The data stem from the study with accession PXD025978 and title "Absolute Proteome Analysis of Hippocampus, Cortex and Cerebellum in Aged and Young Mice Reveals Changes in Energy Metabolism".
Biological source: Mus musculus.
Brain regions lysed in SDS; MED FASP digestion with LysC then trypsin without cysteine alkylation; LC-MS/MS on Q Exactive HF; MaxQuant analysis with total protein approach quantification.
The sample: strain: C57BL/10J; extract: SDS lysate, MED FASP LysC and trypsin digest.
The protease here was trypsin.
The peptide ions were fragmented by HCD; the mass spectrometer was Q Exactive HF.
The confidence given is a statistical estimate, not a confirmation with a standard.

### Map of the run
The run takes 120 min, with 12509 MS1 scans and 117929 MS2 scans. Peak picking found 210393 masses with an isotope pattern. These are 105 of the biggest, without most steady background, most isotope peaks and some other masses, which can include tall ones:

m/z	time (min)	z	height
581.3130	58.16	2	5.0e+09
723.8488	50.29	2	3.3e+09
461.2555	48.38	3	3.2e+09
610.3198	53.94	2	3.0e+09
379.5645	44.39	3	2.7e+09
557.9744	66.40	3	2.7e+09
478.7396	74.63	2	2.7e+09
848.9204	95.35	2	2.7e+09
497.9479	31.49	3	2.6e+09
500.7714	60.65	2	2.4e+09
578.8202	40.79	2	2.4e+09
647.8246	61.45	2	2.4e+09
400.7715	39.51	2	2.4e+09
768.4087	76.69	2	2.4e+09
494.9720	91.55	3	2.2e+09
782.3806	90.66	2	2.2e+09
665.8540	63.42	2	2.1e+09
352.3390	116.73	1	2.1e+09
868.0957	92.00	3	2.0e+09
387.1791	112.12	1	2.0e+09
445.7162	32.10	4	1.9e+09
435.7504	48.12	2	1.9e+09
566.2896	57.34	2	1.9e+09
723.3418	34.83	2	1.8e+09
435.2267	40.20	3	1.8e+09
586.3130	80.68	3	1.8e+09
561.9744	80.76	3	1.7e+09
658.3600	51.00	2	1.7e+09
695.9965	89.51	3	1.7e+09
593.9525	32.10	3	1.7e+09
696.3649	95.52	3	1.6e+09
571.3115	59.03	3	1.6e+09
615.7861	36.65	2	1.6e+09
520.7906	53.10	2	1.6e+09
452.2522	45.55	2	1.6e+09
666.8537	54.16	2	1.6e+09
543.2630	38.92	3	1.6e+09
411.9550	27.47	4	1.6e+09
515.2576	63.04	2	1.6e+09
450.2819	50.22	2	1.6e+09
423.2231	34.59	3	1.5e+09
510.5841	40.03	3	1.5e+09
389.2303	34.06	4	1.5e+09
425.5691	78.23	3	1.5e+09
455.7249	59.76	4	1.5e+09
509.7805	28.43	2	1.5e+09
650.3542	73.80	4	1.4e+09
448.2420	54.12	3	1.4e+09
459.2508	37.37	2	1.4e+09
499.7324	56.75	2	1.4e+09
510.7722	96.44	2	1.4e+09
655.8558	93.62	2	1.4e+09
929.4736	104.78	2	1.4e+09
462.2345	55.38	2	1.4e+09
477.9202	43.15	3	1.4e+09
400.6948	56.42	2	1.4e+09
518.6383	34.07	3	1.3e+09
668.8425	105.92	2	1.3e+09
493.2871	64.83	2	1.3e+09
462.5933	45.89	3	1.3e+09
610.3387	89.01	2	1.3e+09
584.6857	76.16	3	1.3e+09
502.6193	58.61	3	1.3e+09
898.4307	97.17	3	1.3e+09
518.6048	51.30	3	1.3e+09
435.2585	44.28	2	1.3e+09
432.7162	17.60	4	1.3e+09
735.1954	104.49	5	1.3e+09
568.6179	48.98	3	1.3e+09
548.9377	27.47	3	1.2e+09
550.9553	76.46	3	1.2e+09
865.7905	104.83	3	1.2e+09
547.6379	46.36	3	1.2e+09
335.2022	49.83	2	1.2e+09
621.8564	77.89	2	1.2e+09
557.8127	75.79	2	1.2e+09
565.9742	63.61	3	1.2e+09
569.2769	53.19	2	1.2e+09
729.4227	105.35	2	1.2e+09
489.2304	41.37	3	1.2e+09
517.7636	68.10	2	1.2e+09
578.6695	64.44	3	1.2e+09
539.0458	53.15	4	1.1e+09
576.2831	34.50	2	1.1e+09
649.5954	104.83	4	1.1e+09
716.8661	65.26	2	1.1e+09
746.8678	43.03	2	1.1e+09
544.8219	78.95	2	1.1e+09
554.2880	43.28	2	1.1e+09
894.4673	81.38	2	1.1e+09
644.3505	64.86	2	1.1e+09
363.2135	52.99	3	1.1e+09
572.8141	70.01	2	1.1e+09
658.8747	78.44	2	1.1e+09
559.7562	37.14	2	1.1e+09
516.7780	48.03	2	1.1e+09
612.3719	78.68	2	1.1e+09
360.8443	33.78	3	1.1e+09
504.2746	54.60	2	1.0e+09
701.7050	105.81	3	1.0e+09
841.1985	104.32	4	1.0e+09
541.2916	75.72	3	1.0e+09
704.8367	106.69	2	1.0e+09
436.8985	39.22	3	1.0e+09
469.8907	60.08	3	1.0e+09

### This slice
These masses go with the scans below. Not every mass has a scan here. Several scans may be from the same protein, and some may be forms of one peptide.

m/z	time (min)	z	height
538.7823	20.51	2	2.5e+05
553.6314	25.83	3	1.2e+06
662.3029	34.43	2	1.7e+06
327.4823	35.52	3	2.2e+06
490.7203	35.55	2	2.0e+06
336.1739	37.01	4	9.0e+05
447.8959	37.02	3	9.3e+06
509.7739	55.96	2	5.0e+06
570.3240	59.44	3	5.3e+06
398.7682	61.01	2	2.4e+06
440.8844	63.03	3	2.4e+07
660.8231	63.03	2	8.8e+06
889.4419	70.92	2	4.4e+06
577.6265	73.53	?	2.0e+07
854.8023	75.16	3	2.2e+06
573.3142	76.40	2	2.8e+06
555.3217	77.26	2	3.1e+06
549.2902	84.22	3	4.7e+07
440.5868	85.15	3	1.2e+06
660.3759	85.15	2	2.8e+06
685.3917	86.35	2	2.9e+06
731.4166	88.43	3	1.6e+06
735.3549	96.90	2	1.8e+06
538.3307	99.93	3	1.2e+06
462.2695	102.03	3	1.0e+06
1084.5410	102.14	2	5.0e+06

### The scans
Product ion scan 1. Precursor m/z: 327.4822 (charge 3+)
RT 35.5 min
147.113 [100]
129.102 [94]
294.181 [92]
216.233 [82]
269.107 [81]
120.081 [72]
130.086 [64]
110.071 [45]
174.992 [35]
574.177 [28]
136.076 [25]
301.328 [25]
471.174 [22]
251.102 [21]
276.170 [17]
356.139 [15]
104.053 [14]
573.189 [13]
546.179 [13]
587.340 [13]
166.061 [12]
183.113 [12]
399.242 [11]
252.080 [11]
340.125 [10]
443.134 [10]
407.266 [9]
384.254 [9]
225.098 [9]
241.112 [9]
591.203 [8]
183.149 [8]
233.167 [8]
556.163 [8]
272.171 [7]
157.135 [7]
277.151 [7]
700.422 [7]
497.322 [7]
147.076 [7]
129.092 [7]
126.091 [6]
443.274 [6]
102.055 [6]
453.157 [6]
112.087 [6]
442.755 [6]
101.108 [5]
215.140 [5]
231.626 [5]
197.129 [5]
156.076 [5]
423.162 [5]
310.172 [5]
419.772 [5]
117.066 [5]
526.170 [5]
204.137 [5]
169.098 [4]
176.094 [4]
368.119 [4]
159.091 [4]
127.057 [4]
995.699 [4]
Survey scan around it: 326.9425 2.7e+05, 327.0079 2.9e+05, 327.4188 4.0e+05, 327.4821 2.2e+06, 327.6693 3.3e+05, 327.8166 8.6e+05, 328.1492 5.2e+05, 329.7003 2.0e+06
Marked peaks: y1 at 147.113; y2 at 294.181; y3 at 407.266; y3(2+) at 204.137; b2 at 269.107; b3 at 356.139; b5 at 574.177; y1-H2O at 129.102; y1-NH3 at 130.086; y2-H2O at 276.170; y2-NH3 at 277.151; b4-H2O at 453.157; b5-H2O at 556.163; a2 at 241.112; a5 at 546.179; internal HS at 225.098; internal HSD at 340.125; internal HSDC at 443.134; K immonium at 101.108; M immonium at 104.053; H immonium at 110.071; F immonium at 120.081
Plausible peptides:
1. MHSDCIFK 99%
From: Pituitary adenylate cyclase-activating polypeptide type I receptor (Adcyap1r1, P70205)

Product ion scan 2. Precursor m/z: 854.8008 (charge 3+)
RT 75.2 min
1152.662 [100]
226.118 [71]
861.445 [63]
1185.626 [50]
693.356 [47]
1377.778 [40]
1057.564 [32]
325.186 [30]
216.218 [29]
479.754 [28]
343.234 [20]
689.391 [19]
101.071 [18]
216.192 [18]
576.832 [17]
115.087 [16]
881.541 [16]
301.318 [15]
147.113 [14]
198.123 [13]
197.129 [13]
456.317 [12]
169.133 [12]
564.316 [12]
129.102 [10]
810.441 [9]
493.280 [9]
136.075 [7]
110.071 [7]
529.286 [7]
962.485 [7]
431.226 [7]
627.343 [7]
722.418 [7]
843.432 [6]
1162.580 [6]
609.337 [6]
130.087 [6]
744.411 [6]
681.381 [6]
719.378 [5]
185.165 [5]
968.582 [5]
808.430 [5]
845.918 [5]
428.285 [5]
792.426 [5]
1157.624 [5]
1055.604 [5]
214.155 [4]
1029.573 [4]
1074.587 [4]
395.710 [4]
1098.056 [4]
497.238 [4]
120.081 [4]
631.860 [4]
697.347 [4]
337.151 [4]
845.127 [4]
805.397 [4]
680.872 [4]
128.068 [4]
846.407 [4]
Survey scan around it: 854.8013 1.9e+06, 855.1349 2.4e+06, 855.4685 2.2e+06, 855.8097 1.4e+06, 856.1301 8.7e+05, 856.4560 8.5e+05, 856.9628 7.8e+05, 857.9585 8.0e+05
Marked peaks: y1 at 147.113; y3 at 343.234; y4 at 456.317; y8 at 881.541; y9 at 968.582; y10 at 1055.604; y11 at 1152.662; y11(2+) at 576.832; y13 at 1377.778; y13(2+) at 689.391; b4 at 493.280; b5 at 564.316; b6 at 693.356; b7(2+) at 395.710; b8 at 861.445; b8(2+) at 431.226; b9(2+) at 479.754; b10 at 1057.564; b10(2+) at 529.286; b11 at 1185.626; y1-H2O at 129.102; y1-NH3 at 130.087; y12-H2O(2+) at 631.860; y13-NH3(2+) at 680.872; y14-H2O(2+) at 744.411; b8-H2O at 843.432; a10 at 1029.573; a11 at 1157.624; internal PV-CO at 169.133; internal PV at 197.129; internal QP-CO at 198.123; internal QP at 226.118; internal PVQ at 325.186; internal PQPSS at 497.238; Q immonium at 101.071; H immonium at 110.071
Plausible peptides:
1. LLEHAEPAPVQPQPSSPQTVLPVK 99%
From: Ubiquitin-protein ligase E3B (Ube3b, Q9ES34)

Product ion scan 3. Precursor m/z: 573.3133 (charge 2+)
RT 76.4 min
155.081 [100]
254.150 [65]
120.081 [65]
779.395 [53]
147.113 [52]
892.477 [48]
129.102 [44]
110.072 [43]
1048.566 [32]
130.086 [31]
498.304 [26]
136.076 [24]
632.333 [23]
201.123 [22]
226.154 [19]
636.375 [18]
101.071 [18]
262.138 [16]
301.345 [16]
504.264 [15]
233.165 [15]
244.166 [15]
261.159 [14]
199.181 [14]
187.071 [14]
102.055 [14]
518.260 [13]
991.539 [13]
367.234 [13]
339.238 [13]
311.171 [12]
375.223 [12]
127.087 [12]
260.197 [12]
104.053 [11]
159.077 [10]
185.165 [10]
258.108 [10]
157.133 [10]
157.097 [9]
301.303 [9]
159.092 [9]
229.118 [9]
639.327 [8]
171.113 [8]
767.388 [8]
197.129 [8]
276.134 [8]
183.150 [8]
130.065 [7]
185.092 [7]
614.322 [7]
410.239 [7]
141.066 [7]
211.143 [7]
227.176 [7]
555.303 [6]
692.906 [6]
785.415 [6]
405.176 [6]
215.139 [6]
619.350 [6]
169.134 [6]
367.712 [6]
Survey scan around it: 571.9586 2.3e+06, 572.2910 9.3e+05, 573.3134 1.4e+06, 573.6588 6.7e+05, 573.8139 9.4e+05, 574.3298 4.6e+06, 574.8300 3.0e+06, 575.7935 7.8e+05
Marked peaks: y1 at 147.113; y2 at 262.138; y3 at 375.223; y4 at 504.264; y6 at 779.395; y7 at 892.477; y8 at 991.539; y9 at 1048.566; b2 at 155.081; b3 at 254.150; b4 at 367.234; y1-H2O at 129.102; y1-NH3 at 130.086; a2 at 127.087; a3 at 226.154; a4 at 339.238; internal GV at 157.097; internal LD-CO at 201.123; internal LD at 229.118; internal LF-CO at 233.165; internal QE at 258.108; internal LF at 261.159; internal FQ at 276.134; internal FQE at 405.176; internal LFQE at 518.260; Q immonium at 101.071; E immonium at 102.055; F immonium at 120.081
Plausible peptides:
1. PGVLFQELDK 99%
From: Ubiquitin-protein ligase E3B (Ube3b, Q9ES34)

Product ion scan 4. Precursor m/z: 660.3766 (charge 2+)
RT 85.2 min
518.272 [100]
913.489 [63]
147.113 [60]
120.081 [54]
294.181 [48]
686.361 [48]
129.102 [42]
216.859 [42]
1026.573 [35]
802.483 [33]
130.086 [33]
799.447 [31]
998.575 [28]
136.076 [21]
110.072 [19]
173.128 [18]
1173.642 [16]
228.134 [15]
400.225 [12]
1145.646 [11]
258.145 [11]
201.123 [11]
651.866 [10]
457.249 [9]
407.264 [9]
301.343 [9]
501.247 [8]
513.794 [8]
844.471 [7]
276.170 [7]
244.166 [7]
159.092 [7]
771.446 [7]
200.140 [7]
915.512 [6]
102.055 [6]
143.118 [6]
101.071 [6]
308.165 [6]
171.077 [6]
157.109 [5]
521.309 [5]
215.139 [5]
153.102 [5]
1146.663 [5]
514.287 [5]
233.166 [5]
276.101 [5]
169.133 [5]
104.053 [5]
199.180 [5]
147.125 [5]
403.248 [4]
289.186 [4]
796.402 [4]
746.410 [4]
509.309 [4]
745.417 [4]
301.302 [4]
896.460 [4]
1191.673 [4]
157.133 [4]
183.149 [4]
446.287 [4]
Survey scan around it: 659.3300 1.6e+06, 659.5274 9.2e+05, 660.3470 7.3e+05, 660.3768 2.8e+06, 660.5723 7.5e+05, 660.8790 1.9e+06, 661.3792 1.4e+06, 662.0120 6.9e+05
Marked peaks: y1 at 147.113; y2 at 294.181; y3 at 407.264; y4 at 521.309; y7 at 802.483; b3 at 403.248; b4 at 518.272; b5(2+) at 308.165; b6 at 686.361; b7 at 799.447; b7(2+) at 400.225; b8 at 913.489; b8(2+) at 457.249; b9 at 1026.573; b9(2+) at 513.794; b10 at 1173.642; y1-H2O at 129.102; y1-NH3 at 130.086; y2-H2O at 276.170; y10-H2O at 1145.646; b4-NH3 at 501.247; b8-NH3 at 896.460; a7 at 771.446; a9 at 998.575; parent-NH3(2+) at 651.866; internal LN-CO at 200.140; internal LN at 228.134; internal PALNL at 509.309; F immonium at 120.081
Plausible peptides:
1. RVFDPALNLFK 99%
From: Ubiquitin-protein ligase E3B (Ube3b, Q9ES34)

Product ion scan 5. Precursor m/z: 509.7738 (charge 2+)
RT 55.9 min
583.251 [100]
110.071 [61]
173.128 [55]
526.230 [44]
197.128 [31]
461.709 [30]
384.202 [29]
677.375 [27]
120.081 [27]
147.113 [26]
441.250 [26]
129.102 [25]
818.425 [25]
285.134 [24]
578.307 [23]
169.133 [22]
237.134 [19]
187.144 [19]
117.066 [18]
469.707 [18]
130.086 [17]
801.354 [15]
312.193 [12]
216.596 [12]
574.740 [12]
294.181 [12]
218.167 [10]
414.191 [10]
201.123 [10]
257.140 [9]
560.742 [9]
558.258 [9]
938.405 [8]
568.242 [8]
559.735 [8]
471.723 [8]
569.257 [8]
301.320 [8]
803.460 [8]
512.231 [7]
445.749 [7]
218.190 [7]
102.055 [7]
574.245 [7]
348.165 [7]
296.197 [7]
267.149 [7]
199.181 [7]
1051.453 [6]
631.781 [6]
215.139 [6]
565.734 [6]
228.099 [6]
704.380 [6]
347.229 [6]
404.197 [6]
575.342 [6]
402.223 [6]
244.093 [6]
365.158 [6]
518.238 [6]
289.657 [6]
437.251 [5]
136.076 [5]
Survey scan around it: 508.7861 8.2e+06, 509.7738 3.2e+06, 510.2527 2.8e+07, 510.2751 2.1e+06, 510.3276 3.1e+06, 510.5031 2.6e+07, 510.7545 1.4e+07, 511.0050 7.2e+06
Marked peaks: y1 at 147.113; y3 at 347.229; y5 at 575.342; y6 at 704.380; y7 at 818.425; b2 at 201.123; y1-H2O at 129.102; y1-NH3 at 130.086; a2 at 173.128; E immonium at 102.055
Plausible peptides:
1. SLNELDSLK 99%
From: Oxysterol-binding protein 2 (Osbp2, Q5QNQ6)

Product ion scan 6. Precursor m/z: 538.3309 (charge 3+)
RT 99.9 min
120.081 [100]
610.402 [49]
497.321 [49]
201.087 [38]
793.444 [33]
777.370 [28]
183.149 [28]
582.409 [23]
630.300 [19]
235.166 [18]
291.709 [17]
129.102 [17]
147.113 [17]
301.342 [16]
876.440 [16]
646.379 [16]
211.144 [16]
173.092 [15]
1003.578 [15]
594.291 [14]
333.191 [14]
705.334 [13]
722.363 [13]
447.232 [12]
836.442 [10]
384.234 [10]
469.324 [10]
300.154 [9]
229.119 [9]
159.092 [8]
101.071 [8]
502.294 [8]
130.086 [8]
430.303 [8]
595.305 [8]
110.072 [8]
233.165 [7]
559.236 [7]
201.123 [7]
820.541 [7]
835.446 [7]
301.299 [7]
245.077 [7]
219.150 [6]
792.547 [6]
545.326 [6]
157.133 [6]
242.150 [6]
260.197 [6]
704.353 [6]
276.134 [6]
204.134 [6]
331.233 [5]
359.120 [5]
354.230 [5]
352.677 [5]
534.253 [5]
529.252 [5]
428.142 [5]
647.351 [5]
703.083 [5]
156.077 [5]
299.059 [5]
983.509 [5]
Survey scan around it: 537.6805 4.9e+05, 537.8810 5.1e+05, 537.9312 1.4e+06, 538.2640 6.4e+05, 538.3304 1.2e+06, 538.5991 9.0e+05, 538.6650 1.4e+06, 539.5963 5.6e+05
Marked peaks: y1 at 147.113; y2 at 260.197; y3 at 331.233; y4 at 430.303; y5 at 545.326; y6 at 646.379; y7 at 793.444; y9 at 1003.578; y9(2+) at 502.294; b3 at 384.234; b4 at 497.321; b5 at 610.402; b6(2+) at 354.230; b7 at 820.541; y1-H2O at 129.102; y1-NH3 at 130.086; b2-NH3(2+) at 120.081; a4 at 469.324; a5 at 582.409; a7 at 792.547; Q immonium at 101.071
Plausible peptides:
1. VRQLIPIFTDVALK 99%
From: General transcription factor 3C polypeptide 4 (Gtf3c4, Q8BMQ2)
Apparently also in the isolation window: LDENSAFLQFNWK/3 at m/z 537.93, with b2 at 229.119; y2 at 333.191; y3 at 447.232; b5 at 559.236; y5 at 722.363; y6 at 835.446

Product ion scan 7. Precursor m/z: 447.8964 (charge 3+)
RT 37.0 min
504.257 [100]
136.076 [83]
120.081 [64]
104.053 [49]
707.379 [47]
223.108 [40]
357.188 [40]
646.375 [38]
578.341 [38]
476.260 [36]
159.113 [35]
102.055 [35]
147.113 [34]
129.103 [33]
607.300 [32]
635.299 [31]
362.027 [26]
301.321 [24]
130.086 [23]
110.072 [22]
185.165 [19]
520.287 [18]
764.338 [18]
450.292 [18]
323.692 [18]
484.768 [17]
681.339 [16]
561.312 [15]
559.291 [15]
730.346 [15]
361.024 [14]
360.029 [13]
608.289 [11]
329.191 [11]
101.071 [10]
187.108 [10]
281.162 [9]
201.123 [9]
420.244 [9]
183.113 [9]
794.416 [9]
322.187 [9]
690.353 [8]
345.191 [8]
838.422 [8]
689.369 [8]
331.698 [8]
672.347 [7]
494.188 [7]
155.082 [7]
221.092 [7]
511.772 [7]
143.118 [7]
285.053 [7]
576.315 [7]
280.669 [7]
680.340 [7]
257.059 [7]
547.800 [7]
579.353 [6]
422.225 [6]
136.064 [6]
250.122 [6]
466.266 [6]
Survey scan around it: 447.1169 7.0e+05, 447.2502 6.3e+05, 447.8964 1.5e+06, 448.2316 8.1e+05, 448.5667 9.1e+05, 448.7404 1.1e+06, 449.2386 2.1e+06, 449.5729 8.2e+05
Marked peaks: y1 at 147.113; y4 at 578.341; y5 at 707.379; y6 at 838.422; b3 at 357.188; b4 at 504.257; b5 at 635.299; b6 at 764.338; y1-H2O at 129.103; y1-NH3 at 130.086; y4-NH3 at 561.312; y4-NH3(2+) at 281.162; y5-H2O at 689.369; y5-NH3 at 690.353; y5-H2O(2+) at 345.191; a3 at 329.191; a4 at 476.260; a5 at 607.300; Q immonium at 101.071; E immonium at 102.055; M immonium at 104.053; F immonium at 120.081
Plausible peptides:
1. REAFMEQFRK 99%
From: Tubulin gamma-1 chain (Tubg1, P83887)

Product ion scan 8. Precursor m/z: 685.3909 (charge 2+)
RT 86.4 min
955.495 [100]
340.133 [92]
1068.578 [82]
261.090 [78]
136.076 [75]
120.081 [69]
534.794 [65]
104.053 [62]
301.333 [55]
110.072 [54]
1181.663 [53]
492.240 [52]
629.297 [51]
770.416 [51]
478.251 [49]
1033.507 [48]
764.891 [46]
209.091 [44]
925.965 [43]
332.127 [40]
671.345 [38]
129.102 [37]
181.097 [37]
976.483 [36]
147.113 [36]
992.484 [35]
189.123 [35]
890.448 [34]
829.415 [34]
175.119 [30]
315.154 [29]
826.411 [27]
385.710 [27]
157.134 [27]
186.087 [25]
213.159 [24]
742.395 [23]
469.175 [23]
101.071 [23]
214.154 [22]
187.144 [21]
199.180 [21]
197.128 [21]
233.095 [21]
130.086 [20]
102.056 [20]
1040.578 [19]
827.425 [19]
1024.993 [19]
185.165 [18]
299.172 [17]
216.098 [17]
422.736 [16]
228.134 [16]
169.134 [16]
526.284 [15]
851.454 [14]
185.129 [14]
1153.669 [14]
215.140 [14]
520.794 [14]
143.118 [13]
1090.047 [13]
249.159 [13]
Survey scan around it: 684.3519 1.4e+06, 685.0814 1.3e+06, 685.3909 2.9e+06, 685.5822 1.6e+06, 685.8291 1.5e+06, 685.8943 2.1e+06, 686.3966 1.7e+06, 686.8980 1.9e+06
Marked peaks: y2 at 189.123; b6 at 671.345; b7 at 770.416; b7(2+) at 385.710; b9 at 955.495; b9(2+) at 478.251; b10 at 1068.578; b10(2+) at 534.794; b11 at 1181.663; b10-NH3(2+) at 526.284; a1 at 102.056; a10 at 1040.578; a11 at 1153.669; internal GQL at 299.172; Q immonium at 101.071
Plausible peptides:
1. ERNSALVGQLLVA 98%
From: D-ribitol-5-phosphate cytidylyltransferase (Crppa, Q5RJG7)
Apparently also in the isolation window: EPMEALNTAQGARDFIYSLHSTER/4 at m/z 684.83, with y1 at 175.119; y4 at 492.240; y5 at 629.297; y7 at 829.415; y8 at 992.484

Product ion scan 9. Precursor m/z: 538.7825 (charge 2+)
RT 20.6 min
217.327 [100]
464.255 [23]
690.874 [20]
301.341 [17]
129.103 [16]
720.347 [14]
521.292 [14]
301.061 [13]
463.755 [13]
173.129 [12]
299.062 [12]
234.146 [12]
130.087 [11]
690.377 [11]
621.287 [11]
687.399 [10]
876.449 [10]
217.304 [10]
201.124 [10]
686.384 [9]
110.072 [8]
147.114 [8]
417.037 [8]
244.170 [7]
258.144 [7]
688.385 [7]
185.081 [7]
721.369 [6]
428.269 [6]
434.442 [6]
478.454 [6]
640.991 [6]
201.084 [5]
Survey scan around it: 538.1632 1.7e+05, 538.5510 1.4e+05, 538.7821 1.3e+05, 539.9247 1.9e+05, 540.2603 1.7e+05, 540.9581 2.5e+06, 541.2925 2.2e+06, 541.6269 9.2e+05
Marked peaks: y1 at 147.114; y6 at 621.287; y7 at 720.347; y9 at 876.449; b2 at 201.124; b3 at 258.144; y1-H2O at 129.103; y1-NH3 at 130.087; a2 at 173.129
Plausible peptides:
1. VTGVVSDSQGK 99%
From: Oxysterol-binding protein 2 (Osbp2, Q5QNQ6)

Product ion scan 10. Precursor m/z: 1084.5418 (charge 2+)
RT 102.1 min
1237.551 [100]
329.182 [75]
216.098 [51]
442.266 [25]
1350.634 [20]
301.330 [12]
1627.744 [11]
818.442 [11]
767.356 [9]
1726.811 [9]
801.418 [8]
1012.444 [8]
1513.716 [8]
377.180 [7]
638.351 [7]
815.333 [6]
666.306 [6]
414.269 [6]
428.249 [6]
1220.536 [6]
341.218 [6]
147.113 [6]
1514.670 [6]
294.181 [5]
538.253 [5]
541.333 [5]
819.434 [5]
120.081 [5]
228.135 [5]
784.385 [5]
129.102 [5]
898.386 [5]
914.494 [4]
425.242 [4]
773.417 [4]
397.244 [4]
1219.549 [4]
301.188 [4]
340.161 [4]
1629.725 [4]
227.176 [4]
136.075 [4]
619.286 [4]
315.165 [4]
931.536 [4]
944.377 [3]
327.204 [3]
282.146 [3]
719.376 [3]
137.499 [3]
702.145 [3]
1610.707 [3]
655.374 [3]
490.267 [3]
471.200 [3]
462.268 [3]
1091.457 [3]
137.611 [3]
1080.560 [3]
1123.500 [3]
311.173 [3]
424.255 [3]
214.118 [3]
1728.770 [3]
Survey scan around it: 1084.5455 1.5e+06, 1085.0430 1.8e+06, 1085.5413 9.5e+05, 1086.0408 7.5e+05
Marked peaks: y1 at 147.113; y2 at 294.181; y4 at 538.253; y5 at 666.306; y6 at 767.356; y8 at 1012.444; y10 at 1237.551; y10(2+) at 619.286; y11 at 1350.634; y13 at 1627.744; y14 at 1726.811; b2 at 216.098; b3 at 329.182; b4 at 442.266; b5 at 541.333; b6 at 655.374; b7 at 818.442; y1-H2O at 129.102; y10-H2O at 1219.549; y10-NH3 at 1220.536; y13-NH3 at 1610.707; b3-H2O at 311.173; b4-H2O at 424.255; b4-NH3 at 425.242; b6-NH3 at 638.351; b7-NH3 at 801.418; b8-NH3 at 914.494; a3 at 301.188; a4 at 414.269; internal VN at 214.118; internal LI at 227.176; internal NL at 228.135; internal IVN at 327.204; internal PQN at 340.161; internal NLI at 341.218; internal VNY at 377.180; internal PQNM at 471.200; internal IVNY at 490.267; F immonium at 120.081; Y immonium at 136.075
Plausible peptides:
1. TNLIVNYLPQNMTQDEFK 99%
From: ELAV-like protein 3 (Elavl3, Q60900)

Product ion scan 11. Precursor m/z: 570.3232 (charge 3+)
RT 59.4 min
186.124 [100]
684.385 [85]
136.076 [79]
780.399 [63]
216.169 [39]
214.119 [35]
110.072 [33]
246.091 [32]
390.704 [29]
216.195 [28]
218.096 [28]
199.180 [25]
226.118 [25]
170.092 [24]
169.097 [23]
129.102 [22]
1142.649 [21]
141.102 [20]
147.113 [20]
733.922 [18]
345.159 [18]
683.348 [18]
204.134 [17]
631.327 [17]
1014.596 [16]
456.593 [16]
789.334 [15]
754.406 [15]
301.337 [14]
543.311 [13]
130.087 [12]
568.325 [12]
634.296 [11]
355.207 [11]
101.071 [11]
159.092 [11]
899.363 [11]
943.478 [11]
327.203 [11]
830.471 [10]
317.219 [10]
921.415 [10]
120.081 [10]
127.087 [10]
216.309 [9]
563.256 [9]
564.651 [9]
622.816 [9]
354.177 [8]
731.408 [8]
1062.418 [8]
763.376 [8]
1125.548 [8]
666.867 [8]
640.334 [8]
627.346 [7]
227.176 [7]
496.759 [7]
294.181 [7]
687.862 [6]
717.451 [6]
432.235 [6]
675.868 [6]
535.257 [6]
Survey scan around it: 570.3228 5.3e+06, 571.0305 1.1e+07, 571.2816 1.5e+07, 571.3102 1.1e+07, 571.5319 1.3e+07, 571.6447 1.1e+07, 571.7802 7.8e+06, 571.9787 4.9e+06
Marked peaks: y1 at 147.113; y2 at 204.134; y3 at 317.219; y7 at 717.451; b5 at 543.311; b7 at 754.406; b9(2+) at 496.759; b12(2+) at 640.334; y1-H2O at 129.102; y1-NH3 at 130.087; y2-H2O at 186.124; b12-H2O(2+) at 631.327; parent-NH3(3+) at 564.651; H immonium at 110.072
Plausible peptides:
1. RMLAAPNHTSLSILGK 90%
From: Metastasis-associated protein MTA3 (Mta3, Q3UII8)

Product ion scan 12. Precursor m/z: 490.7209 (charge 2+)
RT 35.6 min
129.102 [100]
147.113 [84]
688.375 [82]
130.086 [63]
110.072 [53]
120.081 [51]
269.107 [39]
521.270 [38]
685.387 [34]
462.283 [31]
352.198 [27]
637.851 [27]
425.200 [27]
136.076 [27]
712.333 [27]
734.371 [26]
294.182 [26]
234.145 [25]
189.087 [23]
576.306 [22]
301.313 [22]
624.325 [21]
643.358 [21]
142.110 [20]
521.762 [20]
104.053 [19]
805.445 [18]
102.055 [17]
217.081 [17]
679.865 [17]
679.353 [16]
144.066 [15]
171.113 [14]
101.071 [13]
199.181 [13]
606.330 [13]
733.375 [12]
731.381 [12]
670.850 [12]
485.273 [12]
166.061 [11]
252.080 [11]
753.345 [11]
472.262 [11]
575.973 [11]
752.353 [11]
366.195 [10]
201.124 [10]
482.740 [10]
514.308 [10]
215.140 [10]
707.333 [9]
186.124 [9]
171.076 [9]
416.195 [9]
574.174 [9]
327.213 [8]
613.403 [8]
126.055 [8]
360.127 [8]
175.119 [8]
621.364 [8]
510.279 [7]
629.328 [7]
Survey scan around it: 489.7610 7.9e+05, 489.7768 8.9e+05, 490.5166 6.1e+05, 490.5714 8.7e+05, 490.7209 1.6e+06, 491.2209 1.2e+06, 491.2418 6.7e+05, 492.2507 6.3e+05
Same neutral mass as scan 1, in a different charge state and at about the same time. Recurring here: scan 1's b2, b5, y1 and y2.
Marked peaks: y1 at 147.113; y2 at 294.182; y4 at 510.279; y6 at 712.333; y7(2+) at 425.200; b2 at 269.107; b5 at 574.174; y1-H2O at 129.102; y1-NH3 at 130.086; y7-H2O(2+) at 416.195; M immonium at 104.053; H immonium at 110.072; F immonium at 120.081
Plausible peptides:
1. MHSDCIFK 99%
From: Pituitary adenylate cyclase-activating polypeptide type I receptor (Adcyap1r1, P70205)

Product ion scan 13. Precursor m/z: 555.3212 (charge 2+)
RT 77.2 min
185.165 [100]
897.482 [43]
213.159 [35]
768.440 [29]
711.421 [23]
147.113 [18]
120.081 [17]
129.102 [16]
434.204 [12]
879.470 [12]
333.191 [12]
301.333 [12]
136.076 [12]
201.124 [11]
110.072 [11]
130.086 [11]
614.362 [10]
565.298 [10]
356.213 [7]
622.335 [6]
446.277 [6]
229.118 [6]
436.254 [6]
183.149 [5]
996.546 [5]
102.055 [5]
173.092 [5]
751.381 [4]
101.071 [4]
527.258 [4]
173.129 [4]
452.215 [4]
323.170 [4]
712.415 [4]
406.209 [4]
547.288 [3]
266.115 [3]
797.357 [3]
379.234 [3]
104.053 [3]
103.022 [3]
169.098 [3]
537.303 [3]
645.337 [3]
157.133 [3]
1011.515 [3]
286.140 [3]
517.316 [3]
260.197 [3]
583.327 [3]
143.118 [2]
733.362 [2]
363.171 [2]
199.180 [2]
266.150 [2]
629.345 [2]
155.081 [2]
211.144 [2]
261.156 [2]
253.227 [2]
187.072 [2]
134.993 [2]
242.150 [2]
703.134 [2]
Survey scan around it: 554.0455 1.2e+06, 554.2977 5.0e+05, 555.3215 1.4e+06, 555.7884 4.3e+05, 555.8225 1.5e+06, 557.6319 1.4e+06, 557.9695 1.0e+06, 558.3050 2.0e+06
Marked peaks: y1 at 147.113; y2 at 333.191; y3 at 446.277; y4 at 517.316; y5 at 614.362; y6 at 711.421; y6(2+) at 356.213; y7 at 768.440; y8 at 897.482; y9 at 996.546; b2 at 213.159; y1-H2O at 129.102; y1-NH3 at 130.086; y8-H2O at 879.470; a2 at 185.165; internal GP at 155.081; internal PA at 169.098; internal EG at 187.072; internal VE-CO at 201.124; internal VE at 229.118; internal PPA at 266.150; internal VEG at 286.140; internal GPPA at 323.170; internal PPAL at 379.234; E immonium at 102.055
Plausible peptides:
1. LVEGPPALWK 99%
From: D-ribitol-5-phosphate cytidylyltransferase (Crppa, Q5RJG7)

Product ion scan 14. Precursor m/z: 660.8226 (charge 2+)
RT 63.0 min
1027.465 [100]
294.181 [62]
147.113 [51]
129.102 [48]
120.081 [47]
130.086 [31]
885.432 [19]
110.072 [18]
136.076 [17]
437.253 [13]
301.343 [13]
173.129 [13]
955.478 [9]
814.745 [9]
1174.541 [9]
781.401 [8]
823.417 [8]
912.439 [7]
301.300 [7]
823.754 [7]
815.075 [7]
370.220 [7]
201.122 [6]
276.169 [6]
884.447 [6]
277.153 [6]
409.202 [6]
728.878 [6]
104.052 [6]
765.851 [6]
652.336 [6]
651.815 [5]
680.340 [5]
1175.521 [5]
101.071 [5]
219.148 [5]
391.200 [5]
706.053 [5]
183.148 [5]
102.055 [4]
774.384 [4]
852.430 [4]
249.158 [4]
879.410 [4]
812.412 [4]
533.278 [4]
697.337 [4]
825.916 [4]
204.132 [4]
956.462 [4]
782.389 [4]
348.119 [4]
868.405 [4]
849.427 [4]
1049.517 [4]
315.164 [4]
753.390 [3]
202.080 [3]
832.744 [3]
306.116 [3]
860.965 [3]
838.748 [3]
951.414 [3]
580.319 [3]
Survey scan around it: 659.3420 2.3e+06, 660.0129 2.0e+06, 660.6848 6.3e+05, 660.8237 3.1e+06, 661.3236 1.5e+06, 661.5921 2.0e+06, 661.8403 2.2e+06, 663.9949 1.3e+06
Marked peaks: y1 at 147.113; y2 at 294.181; y3 at 409.202; y7 at 951.414; b3 at 370.220; b4 at 533.278; b5 at 680.340; b6 at 781.401; b6(2+) at 391.200; b7 at 912.439; b8 at 1027.465; b9 at 1174.541; y1-H2O at 129.102; y1-NH3 at 130.086; y2-H2O at 276.169; y2-NH3 at 277.153; a7 at 884.447; parent-H2O(2+) at 651.815; M immonium at 104.052; F immonium at 120.081; Y immonium at 136.076
Plausible peptides:
1. VNRYFTMDFK 99%
From: Pituitary adenylate cyclase-activating polypeptide type I receptor (Adcyap1r1, P70205)

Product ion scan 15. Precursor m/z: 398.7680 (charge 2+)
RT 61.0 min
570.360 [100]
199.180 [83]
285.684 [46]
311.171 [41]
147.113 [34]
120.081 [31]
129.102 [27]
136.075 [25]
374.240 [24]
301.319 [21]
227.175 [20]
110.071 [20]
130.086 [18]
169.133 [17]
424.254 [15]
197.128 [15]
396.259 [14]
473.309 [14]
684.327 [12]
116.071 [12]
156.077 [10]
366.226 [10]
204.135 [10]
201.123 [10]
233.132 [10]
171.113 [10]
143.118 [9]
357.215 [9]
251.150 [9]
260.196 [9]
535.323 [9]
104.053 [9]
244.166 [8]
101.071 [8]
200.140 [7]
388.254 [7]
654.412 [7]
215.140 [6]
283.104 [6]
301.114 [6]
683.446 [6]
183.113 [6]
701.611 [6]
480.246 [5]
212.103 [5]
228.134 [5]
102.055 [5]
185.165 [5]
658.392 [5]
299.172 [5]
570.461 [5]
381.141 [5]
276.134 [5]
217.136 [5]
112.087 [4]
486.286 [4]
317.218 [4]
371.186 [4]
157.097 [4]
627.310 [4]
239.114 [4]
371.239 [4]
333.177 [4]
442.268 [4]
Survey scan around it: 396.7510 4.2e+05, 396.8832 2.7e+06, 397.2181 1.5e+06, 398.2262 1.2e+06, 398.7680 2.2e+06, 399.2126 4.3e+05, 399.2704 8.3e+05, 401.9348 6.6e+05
Marked peaks: y1 at 147.113; y2 at 260.196; y3 at 374.240; y4 at 473.309; y5 at 570.360; y5(2+) at 285.684; y6 at 683.446; b2 at 227.175; y1-H2O at 129.102; y1-NH3 at 130.086; y3-NH3 at 357.215; a2 at 199.180; internal PV-CO at 169.133; internal PV at 197.128; internal NL-CO at 200.140; internal NL at 228.134; internal PVN at 311.171; internal LPVN at 424.254
Plausible peptides:
1. ILPVNLK 95%
From: General transcription factor 3C polypeptide 4 (Gtf3c4, Q8BMQ2) (or a close relative)

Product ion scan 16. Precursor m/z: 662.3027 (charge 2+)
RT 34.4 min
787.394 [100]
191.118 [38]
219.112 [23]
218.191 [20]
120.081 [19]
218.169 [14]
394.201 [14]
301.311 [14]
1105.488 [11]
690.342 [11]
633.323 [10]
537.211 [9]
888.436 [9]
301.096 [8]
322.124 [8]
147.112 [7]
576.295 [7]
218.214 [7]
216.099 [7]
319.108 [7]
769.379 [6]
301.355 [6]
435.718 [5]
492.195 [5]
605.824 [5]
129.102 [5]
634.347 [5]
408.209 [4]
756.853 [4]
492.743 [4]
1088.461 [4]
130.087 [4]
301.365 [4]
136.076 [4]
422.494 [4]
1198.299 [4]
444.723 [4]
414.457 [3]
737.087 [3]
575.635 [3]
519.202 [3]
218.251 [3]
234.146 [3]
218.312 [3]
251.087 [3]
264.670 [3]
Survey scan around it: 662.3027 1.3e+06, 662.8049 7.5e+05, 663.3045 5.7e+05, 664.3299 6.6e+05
Marked peaks: y1 at 147.112; y2 at 234.146; y4 at 408.209; y6 at 576.295; y7 at 633.323; y8 at 690.342; y9 at 787.394; y9(2+) at 394.201; y10 at 888.436; y10(2+) at 444.723; y12 at 1105.488; b2 at 219.112; b3 at 322.124; b5 at 537.211; y1-H2O at 129.102; y1-NH3 at 130.087; y9-H2O at 769.379; y10-H2O(2+) at 435.718; y11-H2O(2+) at 492.743; y12-NH3 at 1088.461; b5-H2O at 519.202; a2 at 191.118; internal NT at 216.099; internal FC at 251.087; internal CNT-H2O at 301.096; internal CNT at 319.108; F immonium at 120.081
Plausible peptides:
1. AFCNTPGGPASSSK 99%
From: Oxysterol-binding protein 2 (Osbp2, Q5QNQ6)

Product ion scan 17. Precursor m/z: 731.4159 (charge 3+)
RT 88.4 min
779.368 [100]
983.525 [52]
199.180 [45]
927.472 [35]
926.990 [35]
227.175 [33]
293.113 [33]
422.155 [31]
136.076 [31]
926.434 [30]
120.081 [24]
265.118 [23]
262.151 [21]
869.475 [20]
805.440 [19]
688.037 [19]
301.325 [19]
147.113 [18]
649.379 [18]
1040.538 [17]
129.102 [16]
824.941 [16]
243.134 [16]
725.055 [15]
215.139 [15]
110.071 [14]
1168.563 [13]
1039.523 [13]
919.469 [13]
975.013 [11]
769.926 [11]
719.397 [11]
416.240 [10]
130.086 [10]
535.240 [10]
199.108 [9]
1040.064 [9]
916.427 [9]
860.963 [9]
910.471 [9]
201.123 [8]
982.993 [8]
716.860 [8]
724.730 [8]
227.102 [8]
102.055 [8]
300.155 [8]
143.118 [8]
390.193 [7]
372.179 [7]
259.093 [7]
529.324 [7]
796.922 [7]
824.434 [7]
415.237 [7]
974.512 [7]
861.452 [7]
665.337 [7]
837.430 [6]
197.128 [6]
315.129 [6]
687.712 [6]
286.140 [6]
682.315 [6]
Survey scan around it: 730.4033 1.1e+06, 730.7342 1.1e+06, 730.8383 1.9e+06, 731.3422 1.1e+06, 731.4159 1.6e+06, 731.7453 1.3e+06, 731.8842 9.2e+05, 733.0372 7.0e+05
Marked peaks: y1 at 147.113; y13(2+) at 719.397; y14(2+) at 769.926; y15(2+) at 805.440; y16(2+) at 869.475; y17(2+) at 926.990; y18(2+) at 983.525; y19(2+) at 1040.064; b2 at 227.175; y1-H2O at 129.102; y1-NH3 at 130.086; y15-NH3(2+) at 796.922; y16-NH3(2+) at 860.963; y18-H2O(2+) at 974.512; y18-NH3(2+) at 975.013; a2 at 199.180; internal DQA at 315.129; F immonium at 120.081
Plausible peptides:
1. ILLDQATGVSRGVGFIRFDK 90%
From: ELAV-like protein 3 (Elavl3, Q60900)
Apparently also in the isolation window: YEELFPAFSDSR/2 at m/z 730.84, with y2 at 262.151; b2 at 293.113; b3 at 422.155; b4 at 535.240; y6 at 682.315; y7 at 779.368; y8 at 926.434; y9 at 1039.523; y10 at 1168.563

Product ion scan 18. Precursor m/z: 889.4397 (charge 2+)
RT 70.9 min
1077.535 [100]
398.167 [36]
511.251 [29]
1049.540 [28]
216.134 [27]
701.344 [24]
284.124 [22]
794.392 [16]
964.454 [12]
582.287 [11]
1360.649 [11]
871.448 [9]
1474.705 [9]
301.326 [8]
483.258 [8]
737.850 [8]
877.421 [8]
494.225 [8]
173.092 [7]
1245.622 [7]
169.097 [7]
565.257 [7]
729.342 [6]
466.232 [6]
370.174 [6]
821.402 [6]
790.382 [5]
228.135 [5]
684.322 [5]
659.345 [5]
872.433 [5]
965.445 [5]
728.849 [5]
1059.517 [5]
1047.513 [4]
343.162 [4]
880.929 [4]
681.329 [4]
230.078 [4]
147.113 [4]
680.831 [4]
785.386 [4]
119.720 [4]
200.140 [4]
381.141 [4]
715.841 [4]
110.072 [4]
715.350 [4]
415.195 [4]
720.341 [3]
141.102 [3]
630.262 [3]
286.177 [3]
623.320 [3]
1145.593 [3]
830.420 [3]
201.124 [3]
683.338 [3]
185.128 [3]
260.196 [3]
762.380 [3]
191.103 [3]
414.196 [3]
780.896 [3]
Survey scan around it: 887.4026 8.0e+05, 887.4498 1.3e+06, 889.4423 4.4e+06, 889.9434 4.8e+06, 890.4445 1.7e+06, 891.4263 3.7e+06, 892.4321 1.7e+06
Marked peaks: y2 at 191.103; y7 at 701.344; b6 at 659.345; b7 at 790.382; b8 at 877.421; b9 at 964.454; b10 at 1077.535; b12 at 1245.622; b12(2+) at 623.320; b13 at 1360.649; b13(2+) at 680.831; b14 at 1474.705; b14(2+) at 737.850; b15(2+) at 794.392; y2-H2O at 173.092; y3-H2O at 286.177; y7-H2O at 683.338; y7-NH3 at 684.322; b10-H2O at 1059.517; b14-H2O(2+) at 728.849; b14-NH3(2+) at 729.342; b15-H2O(2+) at 785.386; b16-NH3(2+) at 821.402; a10 at 1049.540; parent-NH3(2+) at 880.929; internal PA-CO at 141.102; internal PA at 169.097; internal LA at 185.128; internal NL-CO at 200.140; internal SL at 201.124; internal NL at 228.135; internal DN at 230.078; internal PAD at 284.124; internal DNL at 343.162; internal PADN at 398.167; internal ADNL at 414.196; internal PADNL at 511.251; internal PADNLA at 582.287; b13(2+) iso1 at 681.329
Plausible peptides:
1. SSSQLRMSSLPADNLAT 99%
From: Pituitary adenylate cyclase-activating polypeptide type I receptor (Adcyap1r1, P70205)

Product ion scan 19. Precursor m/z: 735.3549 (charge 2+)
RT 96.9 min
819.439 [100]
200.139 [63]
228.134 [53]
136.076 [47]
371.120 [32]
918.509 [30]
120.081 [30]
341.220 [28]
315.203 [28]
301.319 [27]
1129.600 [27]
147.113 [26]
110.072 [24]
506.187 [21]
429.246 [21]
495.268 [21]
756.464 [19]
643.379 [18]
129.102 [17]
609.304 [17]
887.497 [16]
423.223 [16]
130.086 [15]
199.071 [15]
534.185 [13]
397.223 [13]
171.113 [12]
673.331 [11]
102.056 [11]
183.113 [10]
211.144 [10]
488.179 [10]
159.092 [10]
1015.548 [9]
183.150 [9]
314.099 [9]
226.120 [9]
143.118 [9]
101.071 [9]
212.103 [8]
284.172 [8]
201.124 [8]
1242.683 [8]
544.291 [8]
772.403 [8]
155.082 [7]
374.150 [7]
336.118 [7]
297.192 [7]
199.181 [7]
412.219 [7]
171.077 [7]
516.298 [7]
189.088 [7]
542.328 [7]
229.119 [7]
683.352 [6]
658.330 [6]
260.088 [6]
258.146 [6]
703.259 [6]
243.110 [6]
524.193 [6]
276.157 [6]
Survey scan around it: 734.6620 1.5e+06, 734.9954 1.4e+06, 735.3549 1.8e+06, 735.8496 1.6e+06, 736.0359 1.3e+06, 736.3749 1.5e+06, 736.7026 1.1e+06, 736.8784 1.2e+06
Marked peaks: y1 at 147.113; y2 at 276.157; y3 at 423.223; y4 at 609.304; y6 at 819.439; y7 at 918.509; y1-H2O at 129.102; y1-NH3 at 130.086; y2-H2O at 258.146; b2-H2O at 199.071; b3-H2O at 314.099; b4-H2O at 371.120; b5-H2O at 534.185; a1 at 102.056; a2 at 189.088; internal SDG at 260.088; internal DGY at 336.118; internal PLW at 397.223; internal PLWF at 544.291; internal PLWFE at 673.331; F immonium at 120.081; Y immonium at 136.076; W immonium at 159.092
Plausible peptides:
1. ESDGYVPLWFEK 90%
From: Oxysterol-binding protein 2 (Osbp2, Q5QNQ6)
Apparently also in the isolation window: NLINQMLTINPAK/2 at m/z 735.41, with b2 at 228.134; y3 at 315.203; b3 at 341.220; y4 at 429.246; y5 at 542.328; y6 at 643.379; y7 at 756.464; y8 at 887.497; y10 at 1129.600; y11 at 1242.683

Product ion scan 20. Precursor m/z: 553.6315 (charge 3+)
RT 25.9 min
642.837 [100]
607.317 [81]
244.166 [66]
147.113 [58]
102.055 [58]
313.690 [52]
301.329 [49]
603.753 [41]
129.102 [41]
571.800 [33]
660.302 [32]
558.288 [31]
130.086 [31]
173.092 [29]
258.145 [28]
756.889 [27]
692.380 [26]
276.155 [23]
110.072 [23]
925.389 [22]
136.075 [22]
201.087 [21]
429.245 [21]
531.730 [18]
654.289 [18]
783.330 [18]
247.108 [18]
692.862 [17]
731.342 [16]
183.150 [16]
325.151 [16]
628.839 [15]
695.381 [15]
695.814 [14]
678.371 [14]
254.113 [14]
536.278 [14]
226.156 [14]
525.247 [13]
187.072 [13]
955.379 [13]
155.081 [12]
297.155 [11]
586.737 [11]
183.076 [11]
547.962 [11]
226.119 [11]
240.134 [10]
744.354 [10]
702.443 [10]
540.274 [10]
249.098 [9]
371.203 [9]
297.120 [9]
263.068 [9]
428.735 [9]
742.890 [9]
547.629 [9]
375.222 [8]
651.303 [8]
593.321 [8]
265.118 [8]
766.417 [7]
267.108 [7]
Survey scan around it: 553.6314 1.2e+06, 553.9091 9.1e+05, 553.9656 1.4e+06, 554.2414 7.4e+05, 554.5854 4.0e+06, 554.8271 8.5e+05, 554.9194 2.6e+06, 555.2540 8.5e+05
Marked peaks: y1 at 147.113; y2 at 276.155; y3 at 375.222; b5(2+) at 313.690; b7(2+) at 428.735; b10(2+) at 536.278; b11(2+) at 571.800; b12(2+) at 607.317; b13(2+) at 642.837; b15(2+) at 756.889; y1-H2O at 129.102; y1-NH3 at 130.086; y2-H2O at 258.145; y15-H2O(2+) at 742.890; parent-H2O(3+) at 547.629; parent-NH3(3+) at 547.962; E immonium at 102.055
Plausible peptides:
1. RRVVDTESGAAAAVEK 99%
From: DNA (cytosine-5)-methyltransferase 1 (Dnmt1, P13864)

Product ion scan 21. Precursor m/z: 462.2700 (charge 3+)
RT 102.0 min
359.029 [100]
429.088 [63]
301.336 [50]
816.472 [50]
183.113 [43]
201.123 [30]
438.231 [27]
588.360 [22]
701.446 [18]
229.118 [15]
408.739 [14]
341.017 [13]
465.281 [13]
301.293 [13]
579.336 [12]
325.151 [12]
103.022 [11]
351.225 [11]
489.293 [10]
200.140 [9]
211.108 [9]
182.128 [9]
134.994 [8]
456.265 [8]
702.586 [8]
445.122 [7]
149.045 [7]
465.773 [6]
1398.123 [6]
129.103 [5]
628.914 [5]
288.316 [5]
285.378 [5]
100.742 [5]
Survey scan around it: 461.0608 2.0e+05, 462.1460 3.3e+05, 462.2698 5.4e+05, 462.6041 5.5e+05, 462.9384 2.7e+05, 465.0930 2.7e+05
Marked peaks: y3 at 489.293; y4 at 588.360; y5 at 701.446; y5(2+) at 351.225; y6 at 816.472; y6(2+) at 408.739; y7(2+) at 465.281; y9(2+) at 579.336; y1-H2O at 129.103; b2-NH3 at 211.108; b3-H2O at 325.151; b4-H2O at 438.231; a2 at 200.140; parent-H2O(3+) at 456.265
Plausible peptides:
1. QVDLIDLVRWK 99%
From: General transcription factor 3C polypeptide 4 (Gtf3c4, Q8BMQ2)

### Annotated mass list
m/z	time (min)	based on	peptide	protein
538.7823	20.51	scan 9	VTGVVSDSQGK	Osbp2
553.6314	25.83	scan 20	RRVVDTESGAAAAVEK	Dnmt1
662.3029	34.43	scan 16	AFCNTPGGPASSSK	Osbp2
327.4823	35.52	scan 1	MHSDCIFK	Adcyap1r1
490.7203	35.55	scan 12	MHSDCIFK	Adcyap1r1
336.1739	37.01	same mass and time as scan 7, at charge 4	REAFMEQFRK	Tubg1
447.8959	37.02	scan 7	REAFMEQFRK	Tubg1
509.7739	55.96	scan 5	SLNELDSLK	Osbp2
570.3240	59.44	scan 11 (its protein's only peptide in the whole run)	RMLAAPNHTSLSILGK	Mta3 (rests on one peptide)
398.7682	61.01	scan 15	ILPVNLK	Gtf3c4 (or a close relative)
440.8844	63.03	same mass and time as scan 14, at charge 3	VNRYFTMDFK	Adcyap1r1
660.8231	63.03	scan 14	VNRYFTMDFK	Adcyap1r1
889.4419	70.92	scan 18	SSSQLRMSSLPADNLAT	Adcyap1r1
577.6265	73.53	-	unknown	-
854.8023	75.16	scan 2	LLEHAEPAPVQPQPSSPQTVLPVK	Ube3b
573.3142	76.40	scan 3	PGVLFQELDK	Ube3b
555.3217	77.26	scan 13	LVEGPPALWK	Crppa
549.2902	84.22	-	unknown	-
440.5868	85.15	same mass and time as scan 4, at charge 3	RVFDPALNLFK	Ube3b
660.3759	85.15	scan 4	RVFDPALNLFK	Ube3b
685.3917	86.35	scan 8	ERNSALVGQLLVA	Crppa
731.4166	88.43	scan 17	ILLDQATGVSRGVGFIRFDK	Elavl3
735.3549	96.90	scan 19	ESDGYVPLWFEK	Osbp2
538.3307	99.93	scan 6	VRQLIPIFTDVALK	Gtf3c4
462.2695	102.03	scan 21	QVDLIDLVRWK	Gtf3c4
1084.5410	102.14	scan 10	TNLIVNYLPQNMTQDEFK	Elavl3

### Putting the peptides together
- Scans 1, 12, 14 and 18: 3 peptides of Pituitary adenylate cyclase-activating polypeptide type I receptor (Adcyap1r1, P70205). These scans cover residues 21-28, 448-457 and 480-496 of its 496 residues.
- Scans 2, 3 and 4: 3 peptides of Ubiquitin-protein ligase E3B (Ube3b, Q9ES34). These scans cover residues 406-429, 625-634 and 743-753 of its 1070 residues.
- Scans 5, 9, 16 and 19: 4 peptides of Oxysterol-binding protein 2 (Osbp2, Q5QNQ6). These scans cover residues 331-339, 414-427, 728-738 and 864-875 of its 908 residues.
- Scans 6, 15 and 21: 3 peptides of General transcription factor 3C polypeptide 4 (Gtf3c4, Q8BMQ2). These scans cover residues 338-344, 443-456 and 532-542 of its 817 residues. 1 of the peptides could also come from a close relative.
- Scans 8 and 13: 2 peptides of D-ribitol-5-phosphate cytidylyltransferase (Crppa, Q5RJG7). These scans cover residues 252-261 and 435-447 of its 447 residues.
- Scans 10 and 17: 2 peptides of ELAV-like protein 3 (Elavl3, Q60900). These scans cover residues 39-56 and 156-175 of its 367 residues.